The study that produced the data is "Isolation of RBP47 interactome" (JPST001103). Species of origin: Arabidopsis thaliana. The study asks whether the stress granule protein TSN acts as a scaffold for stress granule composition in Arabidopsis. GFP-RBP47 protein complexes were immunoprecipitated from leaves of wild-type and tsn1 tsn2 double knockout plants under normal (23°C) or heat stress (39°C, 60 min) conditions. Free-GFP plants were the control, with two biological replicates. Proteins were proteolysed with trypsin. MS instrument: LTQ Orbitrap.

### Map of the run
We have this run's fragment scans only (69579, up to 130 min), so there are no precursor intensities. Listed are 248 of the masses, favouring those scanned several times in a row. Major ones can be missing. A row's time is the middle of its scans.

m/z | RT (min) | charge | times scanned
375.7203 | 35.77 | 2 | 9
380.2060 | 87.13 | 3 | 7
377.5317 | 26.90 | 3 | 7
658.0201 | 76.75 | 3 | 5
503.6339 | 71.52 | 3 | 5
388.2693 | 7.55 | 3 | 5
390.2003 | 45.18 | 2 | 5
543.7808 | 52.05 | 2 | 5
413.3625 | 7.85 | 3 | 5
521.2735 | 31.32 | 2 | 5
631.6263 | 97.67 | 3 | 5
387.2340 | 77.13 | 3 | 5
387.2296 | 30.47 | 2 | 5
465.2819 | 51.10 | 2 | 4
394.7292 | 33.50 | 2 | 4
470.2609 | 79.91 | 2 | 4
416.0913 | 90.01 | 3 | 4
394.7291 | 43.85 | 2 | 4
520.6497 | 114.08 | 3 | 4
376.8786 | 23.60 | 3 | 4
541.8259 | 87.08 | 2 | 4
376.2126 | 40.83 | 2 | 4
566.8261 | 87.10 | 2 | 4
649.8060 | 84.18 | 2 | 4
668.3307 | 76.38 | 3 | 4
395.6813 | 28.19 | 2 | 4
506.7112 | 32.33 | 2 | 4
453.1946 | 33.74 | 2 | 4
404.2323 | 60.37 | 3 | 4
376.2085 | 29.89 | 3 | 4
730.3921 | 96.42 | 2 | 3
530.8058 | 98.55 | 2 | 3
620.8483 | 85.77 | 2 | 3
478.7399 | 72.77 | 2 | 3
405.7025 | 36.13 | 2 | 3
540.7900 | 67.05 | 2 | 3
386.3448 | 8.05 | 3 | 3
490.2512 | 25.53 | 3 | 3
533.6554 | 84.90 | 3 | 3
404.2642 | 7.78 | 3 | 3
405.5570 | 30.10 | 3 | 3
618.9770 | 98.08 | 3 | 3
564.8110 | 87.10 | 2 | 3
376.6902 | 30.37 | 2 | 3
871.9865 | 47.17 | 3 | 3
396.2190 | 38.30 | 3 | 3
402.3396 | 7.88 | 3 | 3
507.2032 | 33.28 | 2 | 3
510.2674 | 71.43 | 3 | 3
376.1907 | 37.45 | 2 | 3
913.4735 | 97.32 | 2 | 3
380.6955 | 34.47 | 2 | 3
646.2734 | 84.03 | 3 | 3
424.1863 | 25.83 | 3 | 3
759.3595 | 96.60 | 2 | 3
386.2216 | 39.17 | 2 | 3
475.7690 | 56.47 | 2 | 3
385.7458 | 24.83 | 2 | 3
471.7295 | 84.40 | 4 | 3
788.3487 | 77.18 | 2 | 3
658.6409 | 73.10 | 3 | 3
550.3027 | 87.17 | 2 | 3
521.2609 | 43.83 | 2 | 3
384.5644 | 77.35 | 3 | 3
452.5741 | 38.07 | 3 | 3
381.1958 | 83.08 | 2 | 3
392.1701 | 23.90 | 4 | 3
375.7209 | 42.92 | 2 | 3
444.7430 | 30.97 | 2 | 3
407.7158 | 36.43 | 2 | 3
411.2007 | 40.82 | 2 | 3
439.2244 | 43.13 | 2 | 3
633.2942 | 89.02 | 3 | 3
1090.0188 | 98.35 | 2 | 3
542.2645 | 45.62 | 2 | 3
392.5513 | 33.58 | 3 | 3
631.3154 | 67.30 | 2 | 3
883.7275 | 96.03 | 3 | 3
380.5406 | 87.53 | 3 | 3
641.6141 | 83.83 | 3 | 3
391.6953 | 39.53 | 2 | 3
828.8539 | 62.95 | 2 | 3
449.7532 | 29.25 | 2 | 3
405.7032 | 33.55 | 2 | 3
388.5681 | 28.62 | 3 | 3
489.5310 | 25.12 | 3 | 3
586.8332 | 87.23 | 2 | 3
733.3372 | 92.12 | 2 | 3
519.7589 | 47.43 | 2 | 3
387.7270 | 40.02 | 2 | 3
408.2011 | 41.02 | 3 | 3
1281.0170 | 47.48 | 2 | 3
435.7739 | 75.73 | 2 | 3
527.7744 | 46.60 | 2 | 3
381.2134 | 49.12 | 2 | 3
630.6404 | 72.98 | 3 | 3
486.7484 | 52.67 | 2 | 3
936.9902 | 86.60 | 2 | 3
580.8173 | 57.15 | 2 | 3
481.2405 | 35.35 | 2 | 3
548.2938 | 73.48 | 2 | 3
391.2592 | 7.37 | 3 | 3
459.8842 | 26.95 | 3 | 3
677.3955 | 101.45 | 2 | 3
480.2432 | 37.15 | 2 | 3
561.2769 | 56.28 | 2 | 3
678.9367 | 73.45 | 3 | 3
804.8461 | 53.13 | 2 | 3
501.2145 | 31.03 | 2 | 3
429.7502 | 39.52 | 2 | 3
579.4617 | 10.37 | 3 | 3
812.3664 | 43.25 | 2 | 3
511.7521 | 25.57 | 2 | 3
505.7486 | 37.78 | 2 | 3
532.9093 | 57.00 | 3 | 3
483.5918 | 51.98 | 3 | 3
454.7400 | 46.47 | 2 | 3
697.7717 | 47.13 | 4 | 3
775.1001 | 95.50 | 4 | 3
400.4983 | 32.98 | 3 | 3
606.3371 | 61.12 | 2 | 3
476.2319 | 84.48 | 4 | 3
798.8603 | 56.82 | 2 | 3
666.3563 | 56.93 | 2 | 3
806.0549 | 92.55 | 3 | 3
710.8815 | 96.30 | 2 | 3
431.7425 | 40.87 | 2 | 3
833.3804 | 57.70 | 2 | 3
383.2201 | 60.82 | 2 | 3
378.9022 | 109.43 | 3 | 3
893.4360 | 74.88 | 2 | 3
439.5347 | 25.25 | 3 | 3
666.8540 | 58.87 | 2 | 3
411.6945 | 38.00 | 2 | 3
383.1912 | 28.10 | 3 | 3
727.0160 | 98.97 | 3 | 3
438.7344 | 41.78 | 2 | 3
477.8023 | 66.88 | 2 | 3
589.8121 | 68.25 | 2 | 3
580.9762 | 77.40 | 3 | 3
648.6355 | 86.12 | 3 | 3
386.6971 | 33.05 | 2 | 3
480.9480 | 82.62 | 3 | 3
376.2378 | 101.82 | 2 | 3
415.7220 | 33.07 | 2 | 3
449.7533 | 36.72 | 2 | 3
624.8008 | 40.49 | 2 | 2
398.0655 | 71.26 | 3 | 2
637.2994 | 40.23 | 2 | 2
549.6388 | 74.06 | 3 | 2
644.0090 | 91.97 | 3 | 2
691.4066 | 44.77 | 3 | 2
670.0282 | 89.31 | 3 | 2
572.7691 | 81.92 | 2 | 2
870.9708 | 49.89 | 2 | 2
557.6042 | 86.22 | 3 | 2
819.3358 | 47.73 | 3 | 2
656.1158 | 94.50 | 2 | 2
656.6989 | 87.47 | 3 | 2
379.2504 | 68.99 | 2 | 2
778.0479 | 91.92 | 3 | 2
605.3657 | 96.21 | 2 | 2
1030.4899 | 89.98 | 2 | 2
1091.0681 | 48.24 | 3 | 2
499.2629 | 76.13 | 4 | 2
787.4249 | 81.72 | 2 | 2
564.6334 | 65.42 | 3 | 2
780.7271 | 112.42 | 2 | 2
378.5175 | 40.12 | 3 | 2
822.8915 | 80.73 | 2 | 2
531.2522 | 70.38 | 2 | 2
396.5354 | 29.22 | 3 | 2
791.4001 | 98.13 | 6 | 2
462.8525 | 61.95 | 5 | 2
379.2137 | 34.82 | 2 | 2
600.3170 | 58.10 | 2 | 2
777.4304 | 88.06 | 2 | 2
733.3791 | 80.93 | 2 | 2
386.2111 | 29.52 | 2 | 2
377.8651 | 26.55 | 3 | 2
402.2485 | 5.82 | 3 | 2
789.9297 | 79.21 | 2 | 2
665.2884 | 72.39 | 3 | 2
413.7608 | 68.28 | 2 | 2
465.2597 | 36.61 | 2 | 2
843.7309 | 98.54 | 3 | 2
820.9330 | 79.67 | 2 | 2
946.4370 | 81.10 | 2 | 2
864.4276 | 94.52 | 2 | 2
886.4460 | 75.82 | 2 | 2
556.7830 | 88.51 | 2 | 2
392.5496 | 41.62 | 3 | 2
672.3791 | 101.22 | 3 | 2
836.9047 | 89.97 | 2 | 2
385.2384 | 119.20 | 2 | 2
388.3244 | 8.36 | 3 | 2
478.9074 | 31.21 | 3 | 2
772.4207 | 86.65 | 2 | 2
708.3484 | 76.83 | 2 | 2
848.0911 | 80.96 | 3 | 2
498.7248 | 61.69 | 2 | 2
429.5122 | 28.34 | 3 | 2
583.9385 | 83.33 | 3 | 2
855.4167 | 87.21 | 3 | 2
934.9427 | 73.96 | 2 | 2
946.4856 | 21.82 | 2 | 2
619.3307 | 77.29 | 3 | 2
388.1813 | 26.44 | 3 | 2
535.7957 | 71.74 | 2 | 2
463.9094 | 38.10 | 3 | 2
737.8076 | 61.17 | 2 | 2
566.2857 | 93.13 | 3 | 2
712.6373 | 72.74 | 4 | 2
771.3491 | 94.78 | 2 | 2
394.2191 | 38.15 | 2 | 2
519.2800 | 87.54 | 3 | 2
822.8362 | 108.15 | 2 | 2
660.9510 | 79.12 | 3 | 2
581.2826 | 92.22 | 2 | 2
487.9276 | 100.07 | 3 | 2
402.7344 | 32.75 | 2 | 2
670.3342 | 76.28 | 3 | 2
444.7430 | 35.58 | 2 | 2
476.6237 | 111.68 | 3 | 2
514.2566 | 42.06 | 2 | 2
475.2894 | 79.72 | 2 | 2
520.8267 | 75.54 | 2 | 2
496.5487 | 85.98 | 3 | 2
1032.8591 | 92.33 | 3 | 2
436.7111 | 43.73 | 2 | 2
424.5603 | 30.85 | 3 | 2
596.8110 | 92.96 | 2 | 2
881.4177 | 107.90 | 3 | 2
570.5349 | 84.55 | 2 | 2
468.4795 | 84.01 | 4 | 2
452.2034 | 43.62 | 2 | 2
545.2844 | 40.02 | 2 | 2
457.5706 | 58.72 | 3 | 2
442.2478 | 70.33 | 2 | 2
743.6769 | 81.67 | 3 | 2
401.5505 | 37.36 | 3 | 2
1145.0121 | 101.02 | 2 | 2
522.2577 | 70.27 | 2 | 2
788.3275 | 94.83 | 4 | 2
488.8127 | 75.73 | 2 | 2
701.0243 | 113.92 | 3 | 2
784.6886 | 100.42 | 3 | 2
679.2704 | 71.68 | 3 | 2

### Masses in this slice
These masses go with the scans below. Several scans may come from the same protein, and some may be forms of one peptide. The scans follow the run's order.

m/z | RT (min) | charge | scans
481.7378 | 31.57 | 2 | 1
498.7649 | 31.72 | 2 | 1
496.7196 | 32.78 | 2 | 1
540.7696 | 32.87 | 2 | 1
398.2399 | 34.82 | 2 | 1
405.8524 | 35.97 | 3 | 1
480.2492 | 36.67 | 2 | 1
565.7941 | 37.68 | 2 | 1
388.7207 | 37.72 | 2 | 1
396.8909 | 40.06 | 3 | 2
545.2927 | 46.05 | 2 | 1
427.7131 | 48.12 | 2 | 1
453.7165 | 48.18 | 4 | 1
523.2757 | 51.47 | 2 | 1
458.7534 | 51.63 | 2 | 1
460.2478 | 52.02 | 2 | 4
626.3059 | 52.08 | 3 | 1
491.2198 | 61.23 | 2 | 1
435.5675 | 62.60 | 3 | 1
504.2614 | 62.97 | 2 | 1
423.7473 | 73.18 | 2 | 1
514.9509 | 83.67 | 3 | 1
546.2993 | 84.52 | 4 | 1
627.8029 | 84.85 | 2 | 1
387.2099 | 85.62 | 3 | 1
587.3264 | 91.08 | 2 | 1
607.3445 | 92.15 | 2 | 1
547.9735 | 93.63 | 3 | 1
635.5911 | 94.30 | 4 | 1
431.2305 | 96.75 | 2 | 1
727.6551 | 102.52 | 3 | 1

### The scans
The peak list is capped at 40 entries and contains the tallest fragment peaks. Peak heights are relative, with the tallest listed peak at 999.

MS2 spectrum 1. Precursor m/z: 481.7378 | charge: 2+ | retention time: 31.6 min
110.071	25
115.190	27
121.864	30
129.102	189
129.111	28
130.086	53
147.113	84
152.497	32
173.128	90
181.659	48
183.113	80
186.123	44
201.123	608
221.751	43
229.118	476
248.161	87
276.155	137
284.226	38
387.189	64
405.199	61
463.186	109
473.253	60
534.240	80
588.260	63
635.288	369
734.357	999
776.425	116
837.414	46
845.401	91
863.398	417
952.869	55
Assignments: y1 +K (147.113); y2 +E (276.155); y3 +E (405.199); y4 +E (534.240); y5 +T (635.288); y6 +V (734.357); y7 +E (863.398); b2 +VE (229.118); y1-H2O (129.102); y1-NH3 (130.086); y3-H2O (387.189); a2 (201.123)
Possible identities: {"VEVTEEEK": "99%"}
Protein: DEK domain-containing chromatin-associated protein 4 (DEK4, F4K4Y5)

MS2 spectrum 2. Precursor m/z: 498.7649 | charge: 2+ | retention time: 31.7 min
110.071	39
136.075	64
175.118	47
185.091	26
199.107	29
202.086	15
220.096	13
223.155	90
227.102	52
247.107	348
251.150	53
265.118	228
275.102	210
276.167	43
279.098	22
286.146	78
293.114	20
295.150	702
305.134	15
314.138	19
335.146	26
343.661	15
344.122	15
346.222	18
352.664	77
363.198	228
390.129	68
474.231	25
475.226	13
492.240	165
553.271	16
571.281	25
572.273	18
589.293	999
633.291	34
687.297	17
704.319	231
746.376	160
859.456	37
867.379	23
Assignments: y1 +R (175.118); y4 +GQD (475.226); y6 +SA (633.291); y7 +L (746.376); y8 +I (859.456); b2 +HI (251.150); y5-NH3 2+ (265.118); b3-H2O (346.222); a2 (223.155); imm. H (110.071)
Possible identities: {"HILSAGQDR": "99%"}
Protein: Transducin family protein / WD-40 repeat family protein (C24_LOCUS17114, A0A5S9XQ43)
Looks chimeric with: EYDPESTR (2+, m/z 498.72): y2 (276.167); b2 (293.114); y3 (363.198); y4 (492.240); y5 (589.293); y6 (704.319); y7 (867.379)

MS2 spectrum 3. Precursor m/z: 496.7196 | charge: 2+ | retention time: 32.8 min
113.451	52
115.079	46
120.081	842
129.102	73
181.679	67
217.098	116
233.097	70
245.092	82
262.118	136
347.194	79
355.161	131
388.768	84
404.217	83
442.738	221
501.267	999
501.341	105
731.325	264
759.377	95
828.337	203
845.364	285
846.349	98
Assignments: y3 +AEK (347.194); y4 +G (404.217); y5 +P (501.267); y7 +DD (731.325); y8 +N (845.364); b2 +FN (262.118); y1-H2O (129.102); y8-NH3 (828.337); b2-NH3 (245.092); int(PGAE) (355.161); imm. F (120.081)
Possible identities: {"FNDDPGAEK": "99%"}
Protein: SART-1 family protein DOT2 (DOT2, Q9LFE0)

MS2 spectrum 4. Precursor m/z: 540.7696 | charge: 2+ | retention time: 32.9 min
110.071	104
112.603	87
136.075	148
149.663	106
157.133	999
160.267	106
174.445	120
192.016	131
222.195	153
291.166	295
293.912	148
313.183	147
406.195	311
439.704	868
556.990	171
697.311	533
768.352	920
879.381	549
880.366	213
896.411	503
Assignments: y3 +GSK (291.166); y4 +D (406.195); y6 +YQ (697.311); y7 +A (768.352); y8 +Q (896.411); b3 +AIQ (313.183); y8-NH3 (879.381); y8-H2O 2+ (439.704); a2 (157.133); imm. Y (136.075)
Possible identities: {"AIQAYQDGSK": "99%"}
Protein: Brefeldin A-inhibited guanine nucleotide-exchange protein 5 (BIG5, F4IXW2)

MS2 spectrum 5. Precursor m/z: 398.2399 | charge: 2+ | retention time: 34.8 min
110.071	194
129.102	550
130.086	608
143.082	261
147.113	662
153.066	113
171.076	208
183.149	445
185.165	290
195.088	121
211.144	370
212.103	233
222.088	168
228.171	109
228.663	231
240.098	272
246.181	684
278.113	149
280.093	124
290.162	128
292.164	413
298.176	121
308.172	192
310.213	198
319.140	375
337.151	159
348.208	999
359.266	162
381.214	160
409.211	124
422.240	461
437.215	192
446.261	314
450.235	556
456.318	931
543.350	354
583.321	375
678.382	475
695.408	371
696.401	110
Assignments: y1 +K (147.113); y4 +GLE (446.261); y5 +H (583.321); y5 2+ (292.164); y6 +L (696.401); y1-H2O (129.102); y1-NH3 (130.086); a2 (185.165); int(LHG) (308.172); int(HGLE) (437.215); imm. H (110.071)
Possible identities: {"VLHGLEK": "98%"}
Protein: SART-1 family protein DOT2 (DOT2, Q9LFE0)

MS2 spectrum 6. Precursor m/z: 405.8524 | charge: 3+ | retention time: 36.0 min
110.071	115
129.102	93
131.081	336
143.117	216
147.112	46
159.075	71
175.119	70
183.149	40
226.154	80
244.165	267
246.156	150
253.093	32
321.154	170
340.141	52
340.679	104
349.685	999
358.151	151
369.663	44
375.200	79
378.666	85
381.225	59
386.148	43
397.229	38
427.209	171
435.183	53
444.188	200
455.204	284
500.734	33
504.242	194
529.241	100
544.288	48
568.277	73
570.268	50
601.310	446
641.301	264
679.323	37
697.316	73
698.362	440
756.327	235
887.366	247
Assignments: y1 +R (175.119); y2 +A (246.156); y3 +E (375.200); y4 +E (504.242); y5 +H (641.301); y5 2+ (321.154); y6 +D (756.327); y6 2+ (378.666); y7 +M (887.366); y7 2+ (444.188); y8 2+ +I (500.734); y9 2+ +G (529.241); b2 +SA (159.075); y6-H2O 2+ (369.663); y7-H2O 2+ (435.183); a2 (131.081); imm. H (110.071)
Possible identities: {"SAGIMDHEEAR": "99%"}
Protein: Small ribosomal subunit protein uS8z/uS8w (RPS15AA, P42798) (or a close relative)

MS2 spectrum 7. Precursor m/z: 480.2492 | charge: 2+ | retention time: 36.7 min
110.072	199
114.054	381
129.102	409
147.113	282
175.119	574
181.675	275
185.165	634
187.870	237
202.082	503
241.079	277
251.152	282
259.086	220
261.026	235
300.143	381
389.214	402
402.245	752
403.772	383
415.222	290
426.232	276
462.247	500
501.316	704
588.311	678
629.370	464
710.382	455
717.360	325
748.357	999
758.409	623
Assignments: y1 +R (175.119); y3 +NL (402.245); y4 +V (501.316); y5 +Q (629.370); y6 +E (758.409); b2 +SN (202.082)
Possible identities: {"SNEQVNLR": "99%"}
Protein: DExH-box ATP-dependent RNA helicase DExH10 (HEN2, Q9ZVW2)

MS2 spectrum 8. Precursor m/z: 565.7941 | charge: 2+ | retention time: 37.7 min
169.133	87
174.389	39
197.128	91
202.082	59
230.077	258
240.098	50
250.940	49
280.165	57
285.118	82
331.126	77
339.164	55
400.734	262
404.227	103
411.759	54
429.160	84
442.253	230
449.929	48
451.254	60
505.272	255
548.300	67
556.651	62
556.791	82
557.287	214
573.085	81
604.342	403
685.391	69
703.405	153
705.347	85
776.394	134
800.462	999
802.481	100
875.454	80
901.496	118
Assignments: y3 +TQR (404.227); y4 +T (505.272); y5 +V (604.342); y6 +V (703.405); y7 +P (800.462); y7 2+ (400.734); y8 +T (901.496); y8 2+ (451.254); b2 +DN (230.077); b3 +T (331.126); y6-H2O (685.391); y8-H2O 2+ (442.253); a2 (202.082); parent-H2O 2+ (556.791); parent-NH3 2+ (557.287); int(PV-CO) (169.133); int(PV) (197.128)
Possible identities: {"DNTPVVTTQR": "99%"}
Protein: Exocyst complex component SEC3A (SEC3A, Q9SX85) (or a close relative)

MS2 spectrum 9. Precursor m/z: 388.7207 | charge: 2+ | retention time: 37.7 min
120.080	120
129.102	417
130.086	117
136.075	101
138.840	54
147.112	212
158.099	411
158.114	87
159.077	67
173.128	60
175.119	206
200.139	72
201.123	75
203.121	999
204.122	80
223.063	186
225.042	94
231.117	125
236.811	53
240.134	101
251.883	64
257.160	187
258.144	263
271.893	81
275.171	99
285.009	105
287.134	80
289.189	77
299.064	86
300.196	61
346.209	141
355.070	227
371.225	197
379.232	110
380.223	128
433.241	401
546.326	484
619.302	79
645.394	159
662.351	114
Assignments: y1 +K (147.112); y2 +Q (275.171); y3 +A (346.209); y4 +S (433.241); y5 +I (546.326); y6 +V (645.394); b2 +MV (231.117); y1-H2O (129.102); y1-NH3 (130.086); y2-H2O (257.160); y2-NH3 (258.144); a2 (203.121); int(SA) (159.077); int(IS-CO) (173.128); int(IS) (201.123); int(SAQ) (287.134); a2 isotope (204.122)
Possible identities: {"MVISAQK": "99%"}
Protein: Protein SLOW WALKER 2 (SWA2, F4IDC2)

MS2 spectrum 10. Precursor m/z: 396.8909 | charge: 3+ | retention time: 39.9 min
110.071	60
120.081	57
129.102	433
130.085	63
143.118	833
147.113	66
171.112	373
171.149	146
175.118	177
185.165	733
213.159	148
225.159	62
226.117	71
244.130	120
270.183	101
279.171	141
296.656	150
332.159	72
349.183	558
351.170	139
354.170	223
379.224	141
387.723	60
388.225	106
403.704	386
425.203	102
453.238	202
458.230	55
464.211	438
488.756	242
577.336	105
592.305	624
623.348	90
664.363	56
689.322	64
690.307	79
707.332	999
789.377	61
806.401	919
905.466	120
Assignments: y1 +R (175.118); y3 +SS (349.183); y4 +D (464.211); y5 +K (592.305); y5 2+ (296.656); y6 +D (707.332); y6 2+ (354.170); y7 +V (806.401); y7 2+ (403.704); y8 +V (905.466); y8 2+ (453.238); y9 2+ +A (488.756); b2 +LV (213.159); y3-NH3 (332.159); y6-H2O (689.322); y6-NH3 (690.307); y7-NH3 (789.377); a2 (185.165); int(VA-CO) (143.118); int(VA) (171.112); int(DK) (244.130); int(VAV) (270.183)
Possible identities: {"LVAVVDKDSSR": "99%"}
Protein: DEK domain-containing chromatin-associated protein 4 (DEK4, F4K4Y5)

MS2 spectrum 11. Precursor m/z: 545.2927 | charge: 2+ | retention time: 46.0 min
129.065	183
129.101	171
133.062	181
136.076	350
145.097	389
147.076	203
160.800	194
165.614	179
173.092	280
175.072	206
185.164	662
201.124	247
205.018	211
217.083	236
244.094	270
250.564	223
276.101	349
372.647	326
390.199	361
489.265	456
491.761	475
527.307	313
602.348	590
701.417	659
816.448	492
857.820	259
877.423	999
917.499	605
Assignments: y3 +NEK (390.199); y4 +V (489.265); y5 +L (602.348); y6 +V (701.417); y7 +D (816.448); y8 +T (917.499); b2 +AT (173.092); y1-H2O (129.101); a2 (145.097)
Possible identities: {"ATTDVLVNEK": "99%"}
Protein: DEK domain-containing chromatin-associated protein 4 (DEK4, F4K4Y5)

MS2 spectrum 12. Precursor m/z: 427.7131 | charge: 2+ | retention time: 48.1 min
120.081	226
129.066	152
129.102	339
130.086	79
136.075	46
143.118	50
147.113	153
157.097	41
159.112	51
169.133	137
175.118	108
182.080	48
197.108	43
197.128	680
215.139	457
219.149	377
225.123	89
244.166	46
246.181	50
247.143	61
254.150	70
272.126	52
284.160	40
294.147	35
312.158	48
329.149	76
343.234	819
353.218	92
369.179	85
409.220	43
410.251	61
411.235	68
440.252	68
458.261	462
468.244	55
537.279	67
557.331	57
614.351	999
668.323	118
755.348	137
Assignments: y1 +R (175.118); y3 +FS (409.220); y4 +Q (537.279); y5 +M (668.323); y6 +S (755.348); y6-H2O 2+ (369.179); a2 (159.112); imm. F (120.081)
Possible identities: {"VSMQFSR": "90%"}
Protein: Exocyst complex component SEC3A (SEC3A, Q9SX85)

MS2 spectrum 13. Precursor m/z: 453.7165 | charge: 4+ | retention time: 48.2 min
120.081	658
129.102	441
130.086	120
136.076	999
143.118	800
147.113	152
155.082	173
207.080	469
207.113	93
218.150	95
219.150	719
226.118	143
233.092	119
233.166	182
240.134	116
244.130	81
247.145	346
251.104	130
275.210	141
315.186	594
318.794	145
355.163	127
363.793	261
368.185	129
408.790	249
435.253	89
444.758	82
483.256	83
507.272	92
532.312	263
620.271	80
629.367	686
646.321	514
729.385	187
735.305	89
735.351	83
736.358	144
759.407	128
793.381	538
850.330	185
Assignments: y1 +K (147.113); y2 +K (275.210); y5 +GAE (532.312); y6 +P (629.367); y6 2+ (315.186); y1-H2O (129.102); y1-NH3 (130.086); a2 (143.118); int(PG) (155.082); int(PGA) (226.118); int(DK) (244.130); int(PGAE) (355.163); int(PGAEK) (483.256); imm. F (120.081); imm. Y (136.076)
Possible identities: {"GIYDDKFNDDPGAEKK": "90%"}
Protein: SART-1 family protein DOT2 (DOT2, Q9LFE0)

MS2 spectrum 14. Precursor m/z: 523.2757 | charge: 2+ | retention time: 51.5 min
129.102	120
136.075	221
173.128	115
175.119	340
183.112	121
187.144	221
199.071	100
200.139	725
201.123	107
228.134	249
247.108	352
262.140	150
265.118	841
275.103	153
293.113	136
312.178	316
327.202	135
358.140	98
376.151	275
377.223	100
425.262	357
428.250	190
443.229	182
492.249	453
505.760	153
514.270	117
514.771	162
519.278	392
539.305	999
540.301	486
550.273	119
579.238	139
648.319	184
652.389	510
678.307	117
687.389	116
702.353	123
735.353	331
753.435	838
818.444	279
Assignments: y1 +R (175.119); y2 +H (312.178); y3 +L (425.262); y4 +N (539.305); y5 +I (652.389); y6 +T (753.435); y6 2+ (377.223); b2 +EY (293.113); b2-H2O (275.103); b3-H2O (376.151); a2 (265.118); parent-H2O 2+ (514.270); int(IN-CO) (200.139); int(IN) (228.134); int(YTIN) (492.249); imm. Y (136.075)
Possible identities: {"EYTINLHR": "99%"}
Protein: Large ribosomal subunit protein eL31z (RPL31A, Q9SLL7) (or a close relative)

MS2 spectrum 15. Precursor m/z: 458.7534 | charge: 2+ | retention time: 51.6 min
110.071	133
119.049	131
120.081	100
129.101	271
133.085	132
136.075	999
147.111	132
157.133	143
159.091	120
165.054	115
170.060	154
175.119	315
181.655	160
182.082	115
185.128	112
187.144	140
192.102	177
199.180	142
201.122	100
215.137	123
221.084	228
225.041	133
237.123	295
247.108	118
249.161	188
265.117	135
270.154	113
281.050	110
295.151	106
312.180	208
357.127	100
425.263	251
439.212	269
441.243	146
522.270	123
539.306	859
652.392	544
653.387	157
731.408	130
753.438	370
Against scan 14, this peptide measures about 129.04 Da lighter. The peaks in common include that scan's y1, y2, y3, y4, y5 and y6.
Assignments: y1 +R (175.119); y2 +H (312.180); y3 +L (425.263); y4 +N (539.306); y4 2+ (270.154); y5 +I (652.392); y6 +T (753.438); b2 +YT (265.117); y2-NH3 (295.151); y4-NH3 (522.270); b2-H2O (247.108); a2 (237.123); int(TI-CO) (187.144); int(TI) (215.137); imm. H (110.071); imm. Y (136.075)
Possible identities: {"YTINLHR": "99%"}
Protein: Large ribosomal subunit protein eL31z (RPL31A, Q9SLL7) (or a close relative)

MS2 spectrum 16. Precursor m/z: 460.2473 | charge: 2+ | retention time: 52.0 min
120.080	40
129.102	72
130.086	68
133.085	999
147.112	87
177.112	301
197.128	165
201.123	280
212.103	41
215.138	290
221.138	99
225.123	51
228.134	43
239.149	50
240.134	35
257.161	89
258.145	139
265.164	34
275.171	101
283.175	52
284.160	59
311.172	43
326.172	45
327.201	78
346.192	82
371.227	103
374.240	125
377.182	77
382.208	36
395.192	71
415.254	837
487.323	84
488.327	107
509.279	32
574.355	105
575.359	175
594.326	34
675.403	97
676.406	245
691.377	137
Assignments: y1 +K (147.112); y5 (594.326); y6 +P (691.377); y6 2+ (346.192); b3 +DIP (326.172); y1-H2O (129.102); y1-NH3 (130.086); a2 (201.123)
Possible identities: {"DIPNVAYK": "90%"}
Protein: DEK domain-containing chromatin-associated protein 4 (DEK4, F4K4Y5)

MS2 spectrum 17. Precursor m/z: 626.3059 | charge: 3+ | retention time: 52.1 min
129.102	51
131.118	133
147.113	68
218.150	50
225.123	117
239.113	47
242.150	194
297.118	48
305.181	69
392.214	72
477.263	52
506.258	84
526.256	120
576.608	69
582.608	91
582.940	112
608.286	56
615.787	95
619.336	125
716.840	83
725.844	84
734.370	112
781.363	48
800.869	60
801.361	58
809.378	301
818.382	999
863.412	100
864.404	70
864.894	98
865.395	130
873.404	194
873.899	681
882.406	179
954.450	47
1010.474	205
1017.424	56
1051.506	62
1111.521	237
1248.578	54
Assignments: y1 +K (147.113); y2 +A (218.150); y3 +S (305.181); y4 +S (392.214); y5 +N (506.258); y6 +L (619.336); y7 +D (734.370); y8 +E (863.412); y9 +F (1010.474); y10 +T (1111.521); y11 +H (1248.578); y13 2+ +TT (725.844); y15 2+ +GQ (818.382); y16 2+ +Q (882.406); b2 +IQ (242.150); y1-H2O (129.102); y11-H2O 2+ (615.787); y13-H2O 2+ (716.840); y14-NH3 2+ (781.363); y15-H2O 2+ (809.378); y16-H2O 2+ (873.404); y16-NH3 2+ (873.899); b2-NH3 (225.123); int(TH) (239.113)
Possible identities: {"IQGQTTHTFEDLNSSAK": "99%"}
Protein: SART-1 family protein DOT2 (DOT2, Q9LFE0)

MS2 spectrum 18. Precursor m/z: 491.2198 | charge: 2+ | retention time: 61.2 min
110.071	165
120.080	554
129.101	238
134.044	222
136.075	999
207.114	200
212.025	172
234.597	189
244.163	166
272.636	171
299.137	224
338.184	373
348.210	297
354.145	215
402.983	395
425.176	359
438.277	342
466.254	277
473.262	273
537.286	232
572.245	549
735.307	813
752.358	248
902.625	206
Assignments: y1 +D (134.044); b4 (425.176); b5 +F (572.245); b6 +Y (735.307); imm. H (110.071); imm. F (120.080); imm. Y (136.075)
Possible identities: {"SEHAFYLD": "99%"}
Protein: 5-methyltetrahydropteroyltriglutamate--homocysteine methyltransferase 1 (MS1, O50008)

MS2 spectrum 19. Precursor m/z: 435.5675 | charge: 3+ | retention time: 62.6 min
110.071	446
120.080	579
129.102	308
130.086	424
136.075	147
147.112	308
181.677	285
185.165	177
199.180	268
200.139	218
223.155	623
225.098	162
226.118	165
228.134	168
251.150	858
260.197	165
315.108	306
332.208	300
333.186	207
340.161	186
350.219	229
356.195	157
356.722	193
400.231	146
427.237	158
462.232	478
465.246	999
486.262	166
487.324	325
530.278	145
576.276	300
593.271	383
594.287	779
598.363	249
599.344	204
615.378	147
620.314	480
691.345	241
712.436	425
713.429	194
Assignments: y3 +ASR (333.186); y4 +E (462.232); y5 +M (593.271); b4 (486.262); b5 +I (599.344); b6 +L (712.436); b6 2+ (356.722)
Possible identities: {"LKEDILMEASR": "99%"}
Protein: Metal ion-binding protein (At3g62010, F4IX22)

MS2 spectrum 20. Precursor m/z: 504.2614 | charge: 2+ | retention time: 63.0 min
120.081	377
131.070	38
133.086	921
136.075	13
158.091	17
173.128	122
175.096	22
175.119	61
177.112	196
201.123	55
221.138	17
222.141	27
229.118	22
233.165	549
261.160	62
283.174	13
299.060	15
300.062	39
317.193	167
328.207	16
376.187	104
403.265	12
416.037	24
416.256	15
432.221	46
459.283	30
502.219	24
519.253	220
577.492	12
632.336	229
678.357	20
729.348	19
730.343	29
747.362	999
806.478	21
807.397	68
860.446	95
Assignments: y5 (632.336); y7 +LD (860.446); b2 +FL (261.160); b3 +D (376.187); b6 +DKQ (747.362); b6-H2O (729.348); b6-NH3 (730.343); a2 (233.165); int(LD-CO) (201.123); int(LD) (229.118); imm. F (120.081)
Possible identities: {"FLDDKQNK": "65%", "FISEVQER": "10%"}
More than one peptide fits the precursor and some of the fragments.
Protein: hypothetical protein (AT9943_LOCUS442, A0A7G2DTA2), if the peptide is right

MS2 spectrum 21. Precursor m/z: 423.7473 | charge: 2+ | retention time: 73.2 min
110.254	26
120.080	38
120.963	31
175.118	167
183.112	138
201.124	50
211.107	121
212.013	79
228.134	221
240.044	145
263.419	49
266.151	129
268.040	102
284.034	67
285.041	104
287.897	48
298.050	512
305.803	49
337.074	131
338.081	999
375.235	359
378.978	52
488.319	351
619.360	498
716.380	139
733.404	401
Assignments: y1 +R (175.118); y4 +SII (488.319); y5 +M (619.360); y6 +N (733.404); b2 +LN (228.134); y6-NH3 (716.380); b2-NH3 (211.107)
Possible identities: {"LNMSIIR": "95%"}
Protein: Bet1-like protein At4g14600 (At4g14600, Q8VXX9)

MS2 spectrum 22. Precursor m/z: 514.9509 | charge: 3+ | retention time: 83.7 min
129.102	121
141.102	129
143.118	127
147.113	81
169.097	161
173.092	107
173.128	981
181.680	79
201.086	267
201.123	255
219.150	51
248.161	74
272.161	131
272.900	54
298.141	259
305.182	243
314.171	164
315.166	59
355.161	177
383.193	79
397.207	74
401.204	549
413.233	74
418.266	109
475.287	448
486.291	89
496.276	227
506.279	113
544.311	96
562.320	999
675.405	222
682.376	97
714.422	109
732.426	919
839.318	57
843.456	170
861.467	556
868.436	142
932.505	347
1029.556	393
Assignments: y1 +K (147.113); y2 +T (248.161); y3 +G (305.182); y4 +L (418.266); y5 +G (475.287); y6 +S (562.320); y7 +L (675.405); y8 +G (732.426); y9 +E (861.467); y10 +A (932.505); y11 +P (1029.556); b2 +TV (201.123); b3 +A (272.161); b4 +E (401.204); b7 +IPA (682.376); b9 +EG (868.436); y1-H2O (129.102); y6-H2O (544.311); y8-H2O (714.422); y9-H2O (843.456); y11-H2O 2+ (506.279); b4-H2O (383.193); b5-H2O (496.276); a2 (173.128); int(PA-CO) (141.102); int(PA) (169.097); int(AE-CO) (173.092); int(AE) (201.086); int(PAE) (298.141); int(AEI) (314.171); int(GLSG) (315.166); int(PAEG) (355.161)
Possible identities: {"TVAEIPAEGLSGLGTK": "99%"}
Protein: Large ribosomal subunit protein eL31z (RPL31A, Q9SLL7) (or a close relative)

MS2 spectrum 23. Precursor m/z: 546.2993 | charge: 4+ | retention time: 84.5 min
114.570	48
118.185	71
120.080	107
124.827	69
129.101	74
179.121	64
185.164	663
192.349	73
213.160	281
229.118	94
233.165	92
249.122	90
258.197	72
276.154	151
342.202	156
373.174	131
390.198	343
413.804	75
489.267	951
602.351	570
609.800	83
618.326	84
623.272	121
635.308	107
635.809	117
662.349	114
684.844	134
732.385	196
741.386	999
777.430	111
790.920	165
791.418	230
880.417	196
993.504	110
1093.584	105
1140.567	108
Assignments: y2 +EK (276.154); y3 +N (390.198); y12 2+ (662.349); b2 +LV (213.160); b3 +E (342.202); b4 +F (489.267); b5 +L (602.351); b13 2+ (741.386); b14 2+ +V (790.920); y1-H2O (129.101); y3-NH3 (373.174); b13-H2O 2+ (732.385); a2 (185.164); int(VE) (229.118); imm. F (120.080); b14 2+ isotope (791.418)
Possible identities: {"LVEFLEKPHATTDVLVNEK": "99%"}
Protein: DEK domain-containing chromatin-associated protein 4 (DEK4, F4K4Y5)

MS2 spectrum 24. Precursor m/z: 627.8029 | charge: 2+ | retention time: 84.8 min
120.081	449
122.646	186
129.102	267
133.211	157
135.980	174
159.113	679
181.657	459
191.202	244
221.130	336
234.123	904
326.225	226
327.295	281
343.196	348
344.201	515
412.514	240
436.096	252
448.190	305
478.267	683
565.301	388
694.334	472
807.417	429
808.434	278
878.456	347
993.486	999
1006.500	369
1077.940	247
Assignments: y4 (478.267); y5 +S (565.301); y6 +E (694.334); y7 +L (807.417); y8 +A (878.456); y9 +D (993.486); b4 (448.190); y1-H2O (129.102); a2 (234.123); imm. F (120.081)
Possible identities: {"NFDALESPFSK": "99%"}
Protein: Transducin family protein / WD-40 repeat family protein (C24_LOCUS17114, A0A5S9XQ43)

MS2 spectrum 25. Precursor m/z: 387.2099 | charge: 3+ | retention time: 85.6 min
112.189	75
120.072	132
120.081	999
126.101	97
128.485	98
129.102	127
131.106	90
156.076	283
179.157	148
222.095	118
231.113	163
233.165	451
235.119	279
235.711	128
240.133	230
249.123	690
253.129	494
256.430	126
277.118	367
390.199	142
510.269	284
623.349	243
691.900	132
Assignments: y1 +H (156.076); y2 +P (253.129); y4 +EK (510.269); y5 +L (623.349); b3 +LFE (390.199); y2-H2O (235.119); a2 (233.165); int(FE-CO) (249.123); int(FE) (277.118); imm. F (120.081)
Possible identities: {"LFEFLEKPH": "99%"}
Protein: DEK domain-containing chromatin-associated protein 3 (DEK3, Q9SUA1)

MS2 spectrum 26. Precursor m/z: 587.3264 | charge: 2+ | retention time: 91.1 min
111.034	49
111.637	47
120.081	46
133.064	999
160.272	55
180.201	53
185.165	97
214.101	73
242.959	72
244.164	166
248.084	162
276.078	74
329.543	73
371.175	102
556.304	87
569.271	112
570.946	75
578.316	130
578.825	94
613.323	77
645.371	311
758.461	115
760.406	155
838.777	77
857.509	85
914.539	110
Assignments: y5 (645.371); y6 +L (758.461); y7 +V (857.509); y8 +G (914.539); parent-H2O 2+ (578.316)
Possible identities: {"QMGVLPYIPR": "90%"}
Protein: Exocyst complex component SEC3A (SEC3A, Q9SX85) (or a close relative)

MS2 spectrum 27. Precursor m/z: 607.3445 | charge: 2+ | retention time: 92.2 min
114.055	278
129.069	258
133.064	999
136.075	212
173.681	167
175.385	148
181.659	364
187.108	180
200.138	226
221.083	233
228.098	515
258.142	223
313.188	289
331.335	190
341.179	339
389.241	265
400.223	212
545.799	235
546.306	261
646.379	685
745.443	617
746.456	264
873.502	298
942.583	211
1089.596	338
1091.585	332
Assignments: y3 +LEK (389.241); y6 +SGI (646.379); y7 +V (745.443); y8 +Q (873.502); b1 +(ac)-A (114.055); b2 +N (228.098); b3 +L (341.179); y2-H2O (258.142); a3 (313.188); int(VS) (187.108)
Possible identities: {"(ac)-ANLQVSGILEK": "99%"}
Protein: Cullin-associated NEDD8-dissociated protein 1 (CAND1, Q8L5Y6)

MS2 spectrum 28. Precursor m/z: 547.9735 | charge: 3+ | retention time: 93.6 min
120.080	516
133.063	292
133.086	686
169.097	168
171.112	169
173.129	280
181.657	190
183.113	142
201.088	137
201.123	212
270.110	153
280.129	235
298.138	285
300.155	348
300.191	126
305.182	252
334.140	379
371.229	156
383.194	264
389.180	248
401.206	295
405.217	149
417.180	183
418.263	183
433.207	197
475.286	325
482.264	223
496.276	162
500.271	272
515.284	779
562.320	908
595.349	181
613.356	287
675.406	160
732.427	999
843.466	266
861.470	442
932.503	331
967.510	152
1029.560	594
Relative to scan 22, this peptide measures about 99.07 Da heavier. Shared peaks include scan 22's y4, y5, y6, y7, y8, y9, y10 and y11. Moved by the same mass: scan 22's b2 to 300.191 (b3 here), b3 to 371.229 (b4 here), b4 to 500.271 (b5 here), b9 to 967.510 (b10 here).
Assignments: y3 +GTK (305.182); y4 +L (418.263); y5 +G (475.286); y6 +S (562.320); y7 +L (675.406); y8 +G (732.427); y9 +E (861.470); y10 +A (932.503); y11 +P (1029.560); y11 2+ (515.284); b2 +VT (201.123); b3 +V (300.191); b4 +A (371.229); b5 +E (500.271); b6 +I (613.356); b10 (967.510); y9-H2O (843.466); b2-H2O (183.113); b5-H2O (482.264); b6-H2O (595.349); a2 (173.129); int(PA) (169.097); int(VA) (171.112); int(AE) (201.088); int(PAE-H2O) (280.129); int(PAE) (298.138); int(VAE) (300.155); int(TVAE) (401.206)
Possible identities: {"VTVAEIPAEGLSGLGTK": "99%"}
Protein: Large ribosomal subunit protein eL31z (RPL31A, Q9SLL7) (or a close relative)

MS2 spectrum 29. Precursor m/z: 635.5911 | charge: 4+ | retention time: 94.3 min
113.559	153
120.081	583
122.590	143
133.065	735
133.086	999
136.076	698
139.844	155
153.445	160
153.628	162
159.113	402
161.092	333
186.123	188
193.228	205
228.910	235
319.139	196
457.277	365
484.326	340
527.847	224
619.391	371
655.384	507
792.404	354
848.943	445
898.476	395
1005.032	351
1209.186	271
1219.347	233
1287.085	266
Assignments: y5 (457.277); y7 +PT (655.384); y15 2+ (792.404); y16 2+ +I (848.943); y17 2+ +V (898.476); y19 2+ +NV (1005.032); b3 +FGN (319.139); y2-H2O (186.123); imm. F (120.081)
Possible identities: {"FGNLVNVVIPRPNPDHDPTPGVGK": "90%"}
Protein: Splicing factor U2af large subunit B (U2AF65B, Q8L716)

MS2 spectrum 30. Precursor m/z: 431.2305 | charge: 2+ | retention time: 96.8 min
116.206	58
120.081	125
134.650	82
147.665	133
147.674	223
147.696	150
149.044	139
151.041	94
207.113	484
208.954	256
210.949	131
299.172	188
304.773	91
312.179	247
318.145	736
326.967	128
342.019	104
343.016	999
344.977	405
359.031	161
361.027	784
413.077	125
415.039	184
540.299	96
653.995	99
Assignments: none made
Possible identities: unidentified

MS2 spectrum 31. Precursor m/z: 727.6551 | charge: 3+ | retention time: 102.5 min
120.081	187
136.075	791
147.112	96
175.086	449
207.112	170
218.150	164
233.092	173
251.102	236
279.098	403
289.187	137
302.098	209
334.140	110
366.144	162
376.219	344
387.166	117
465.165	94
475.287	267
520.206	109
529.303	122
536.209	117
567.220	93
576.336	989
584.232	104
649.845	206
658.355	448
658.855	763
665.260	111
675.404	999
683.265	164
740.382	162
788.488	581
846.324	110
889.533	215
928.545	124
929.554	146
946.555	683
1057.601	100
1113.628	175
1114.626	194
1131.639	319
Assignments: none made
Possible identities: unknown

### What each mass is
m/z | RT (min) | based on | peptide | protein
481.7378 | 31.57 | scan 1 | VEVTEEEK | DEK4
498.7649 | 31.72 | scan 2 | HILSAGQDR | Transducin family protein / WD-40 repeat family protein (A0A5S9XQ43)
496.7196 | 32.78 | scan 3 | FNDDPGAEK | DOT2
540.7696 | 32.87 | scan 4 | AIQAYQDGSK | BIG5
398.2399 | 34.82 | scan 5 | VLHGLEK | DOT2
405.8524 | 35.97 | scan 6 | SAGIMDHEEAR | RPS15AA (or a close relative)
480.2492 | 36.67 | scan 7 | SNEQVNLR | HEN2
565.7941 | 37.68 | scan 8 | DNTPVVTTQR | SEC3A (or a close relative)
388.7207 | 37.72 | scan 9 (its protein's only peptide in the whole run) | MVISAQK | SWA2 (rests on one peptide)
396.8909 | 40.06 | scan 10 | LVAVVDKDSSR | DEK4
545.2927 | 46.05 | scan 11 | ATTDVLVNEK | DEK4
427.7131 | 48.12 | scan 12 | VSMQFSR | SEC3A
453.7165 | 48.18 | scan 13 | GIYDDKFNDDPGAEKK | DOT2
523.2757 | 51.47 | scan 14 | EYTINLHR | RPL31A (or a close relative)
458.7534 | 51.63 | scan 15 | YTINLHR | RPL31A (or a close relative)
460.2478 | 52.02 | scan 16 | DIPNVAYK | DEK4
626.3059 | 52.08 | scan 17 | IQGQTTHTFEDLNSSAK | DOT2
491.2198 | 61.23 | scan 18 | SEHAFYLD | MS1
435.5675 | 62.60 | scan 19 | LKEDILMEASR | Metal ion-binding protein (F4IX22)
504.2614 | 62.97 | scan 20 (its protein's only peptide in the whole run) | FLDDKQNK (uncertain) | hypothetical protein (A0A7G2DTA2), if the peptide is right (rests on one peptide)
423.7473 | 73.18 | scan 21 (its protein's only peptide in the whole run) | LNMSIIR | At4g14600 (rests on one peptide)
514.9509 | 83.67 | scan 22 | TVAEIPAEGLSGLGTK | RPL31A (or a close relative)
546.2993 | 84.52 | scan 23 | LVEFLEKPHATTDVLVNEK | DEK4
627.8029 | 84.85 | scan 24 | NFDALESPFSK | Transducin family protein / WD-40 repeat family protein (A0A5S9XQ43)
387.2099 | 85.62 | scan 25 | LFEFLEKPH | DEK3
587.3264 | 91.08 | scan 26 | QMGVLPYIPR | SEC3A (or a close relative)
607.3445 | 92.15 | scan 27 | (ac)-ANLQVSGILEK | CAND1
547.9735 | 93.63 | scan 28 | VTVAEIPAEGLSGLGTK | RPL31A (or a close relative)
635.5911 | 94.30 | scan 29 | FGNLVNVVIPRPNPDHDPTPGVGK | U2AF65B
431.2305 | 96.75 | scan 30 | unknown | -
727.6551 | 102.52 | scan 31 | unknown | -

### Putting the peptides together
- Scans 1, 10, 11, 16 and 23: 5 peptides of DEK domain-containing chromatin-associated protein 4 (DEK4, F4K4Y5). These scans cover residues 75-82, 342-352, 366-373 and 461-479 of its 778 residues.
- Scans 2 and 24: 2 peptides of Transducin family protein / WD-40 repeat family protein (C24_LOCUS17114, A0A5S9XQ43). These scans cover residues 328-336 and 769-779 of its 910 residues.
- Scans 3, 5, 13 and 17: 4 peptides of SART-1 family protein DOT2 (DOT2, Q9LFE0). These scans cover residues 252-258, 310-325 and 362-378 of its 820 residues.
- Scans 8, 12 and 26: 3 peptides of Exocyst complex component SEC3A (SEC3A, Q9SX85). These scans cover residues 167-176, 647-653 and 671-680 of its 887 residues. 2 of the peptides could also come from a close relative.
- Scans 14, 15, 22 and 28: 4 peptides of Large ribosomal subunit protein eL31z (RPL31A, Q9SLL7). These scans cover residues 15-22 and 97-113 of its 119 residues. Each could also come from a close relative.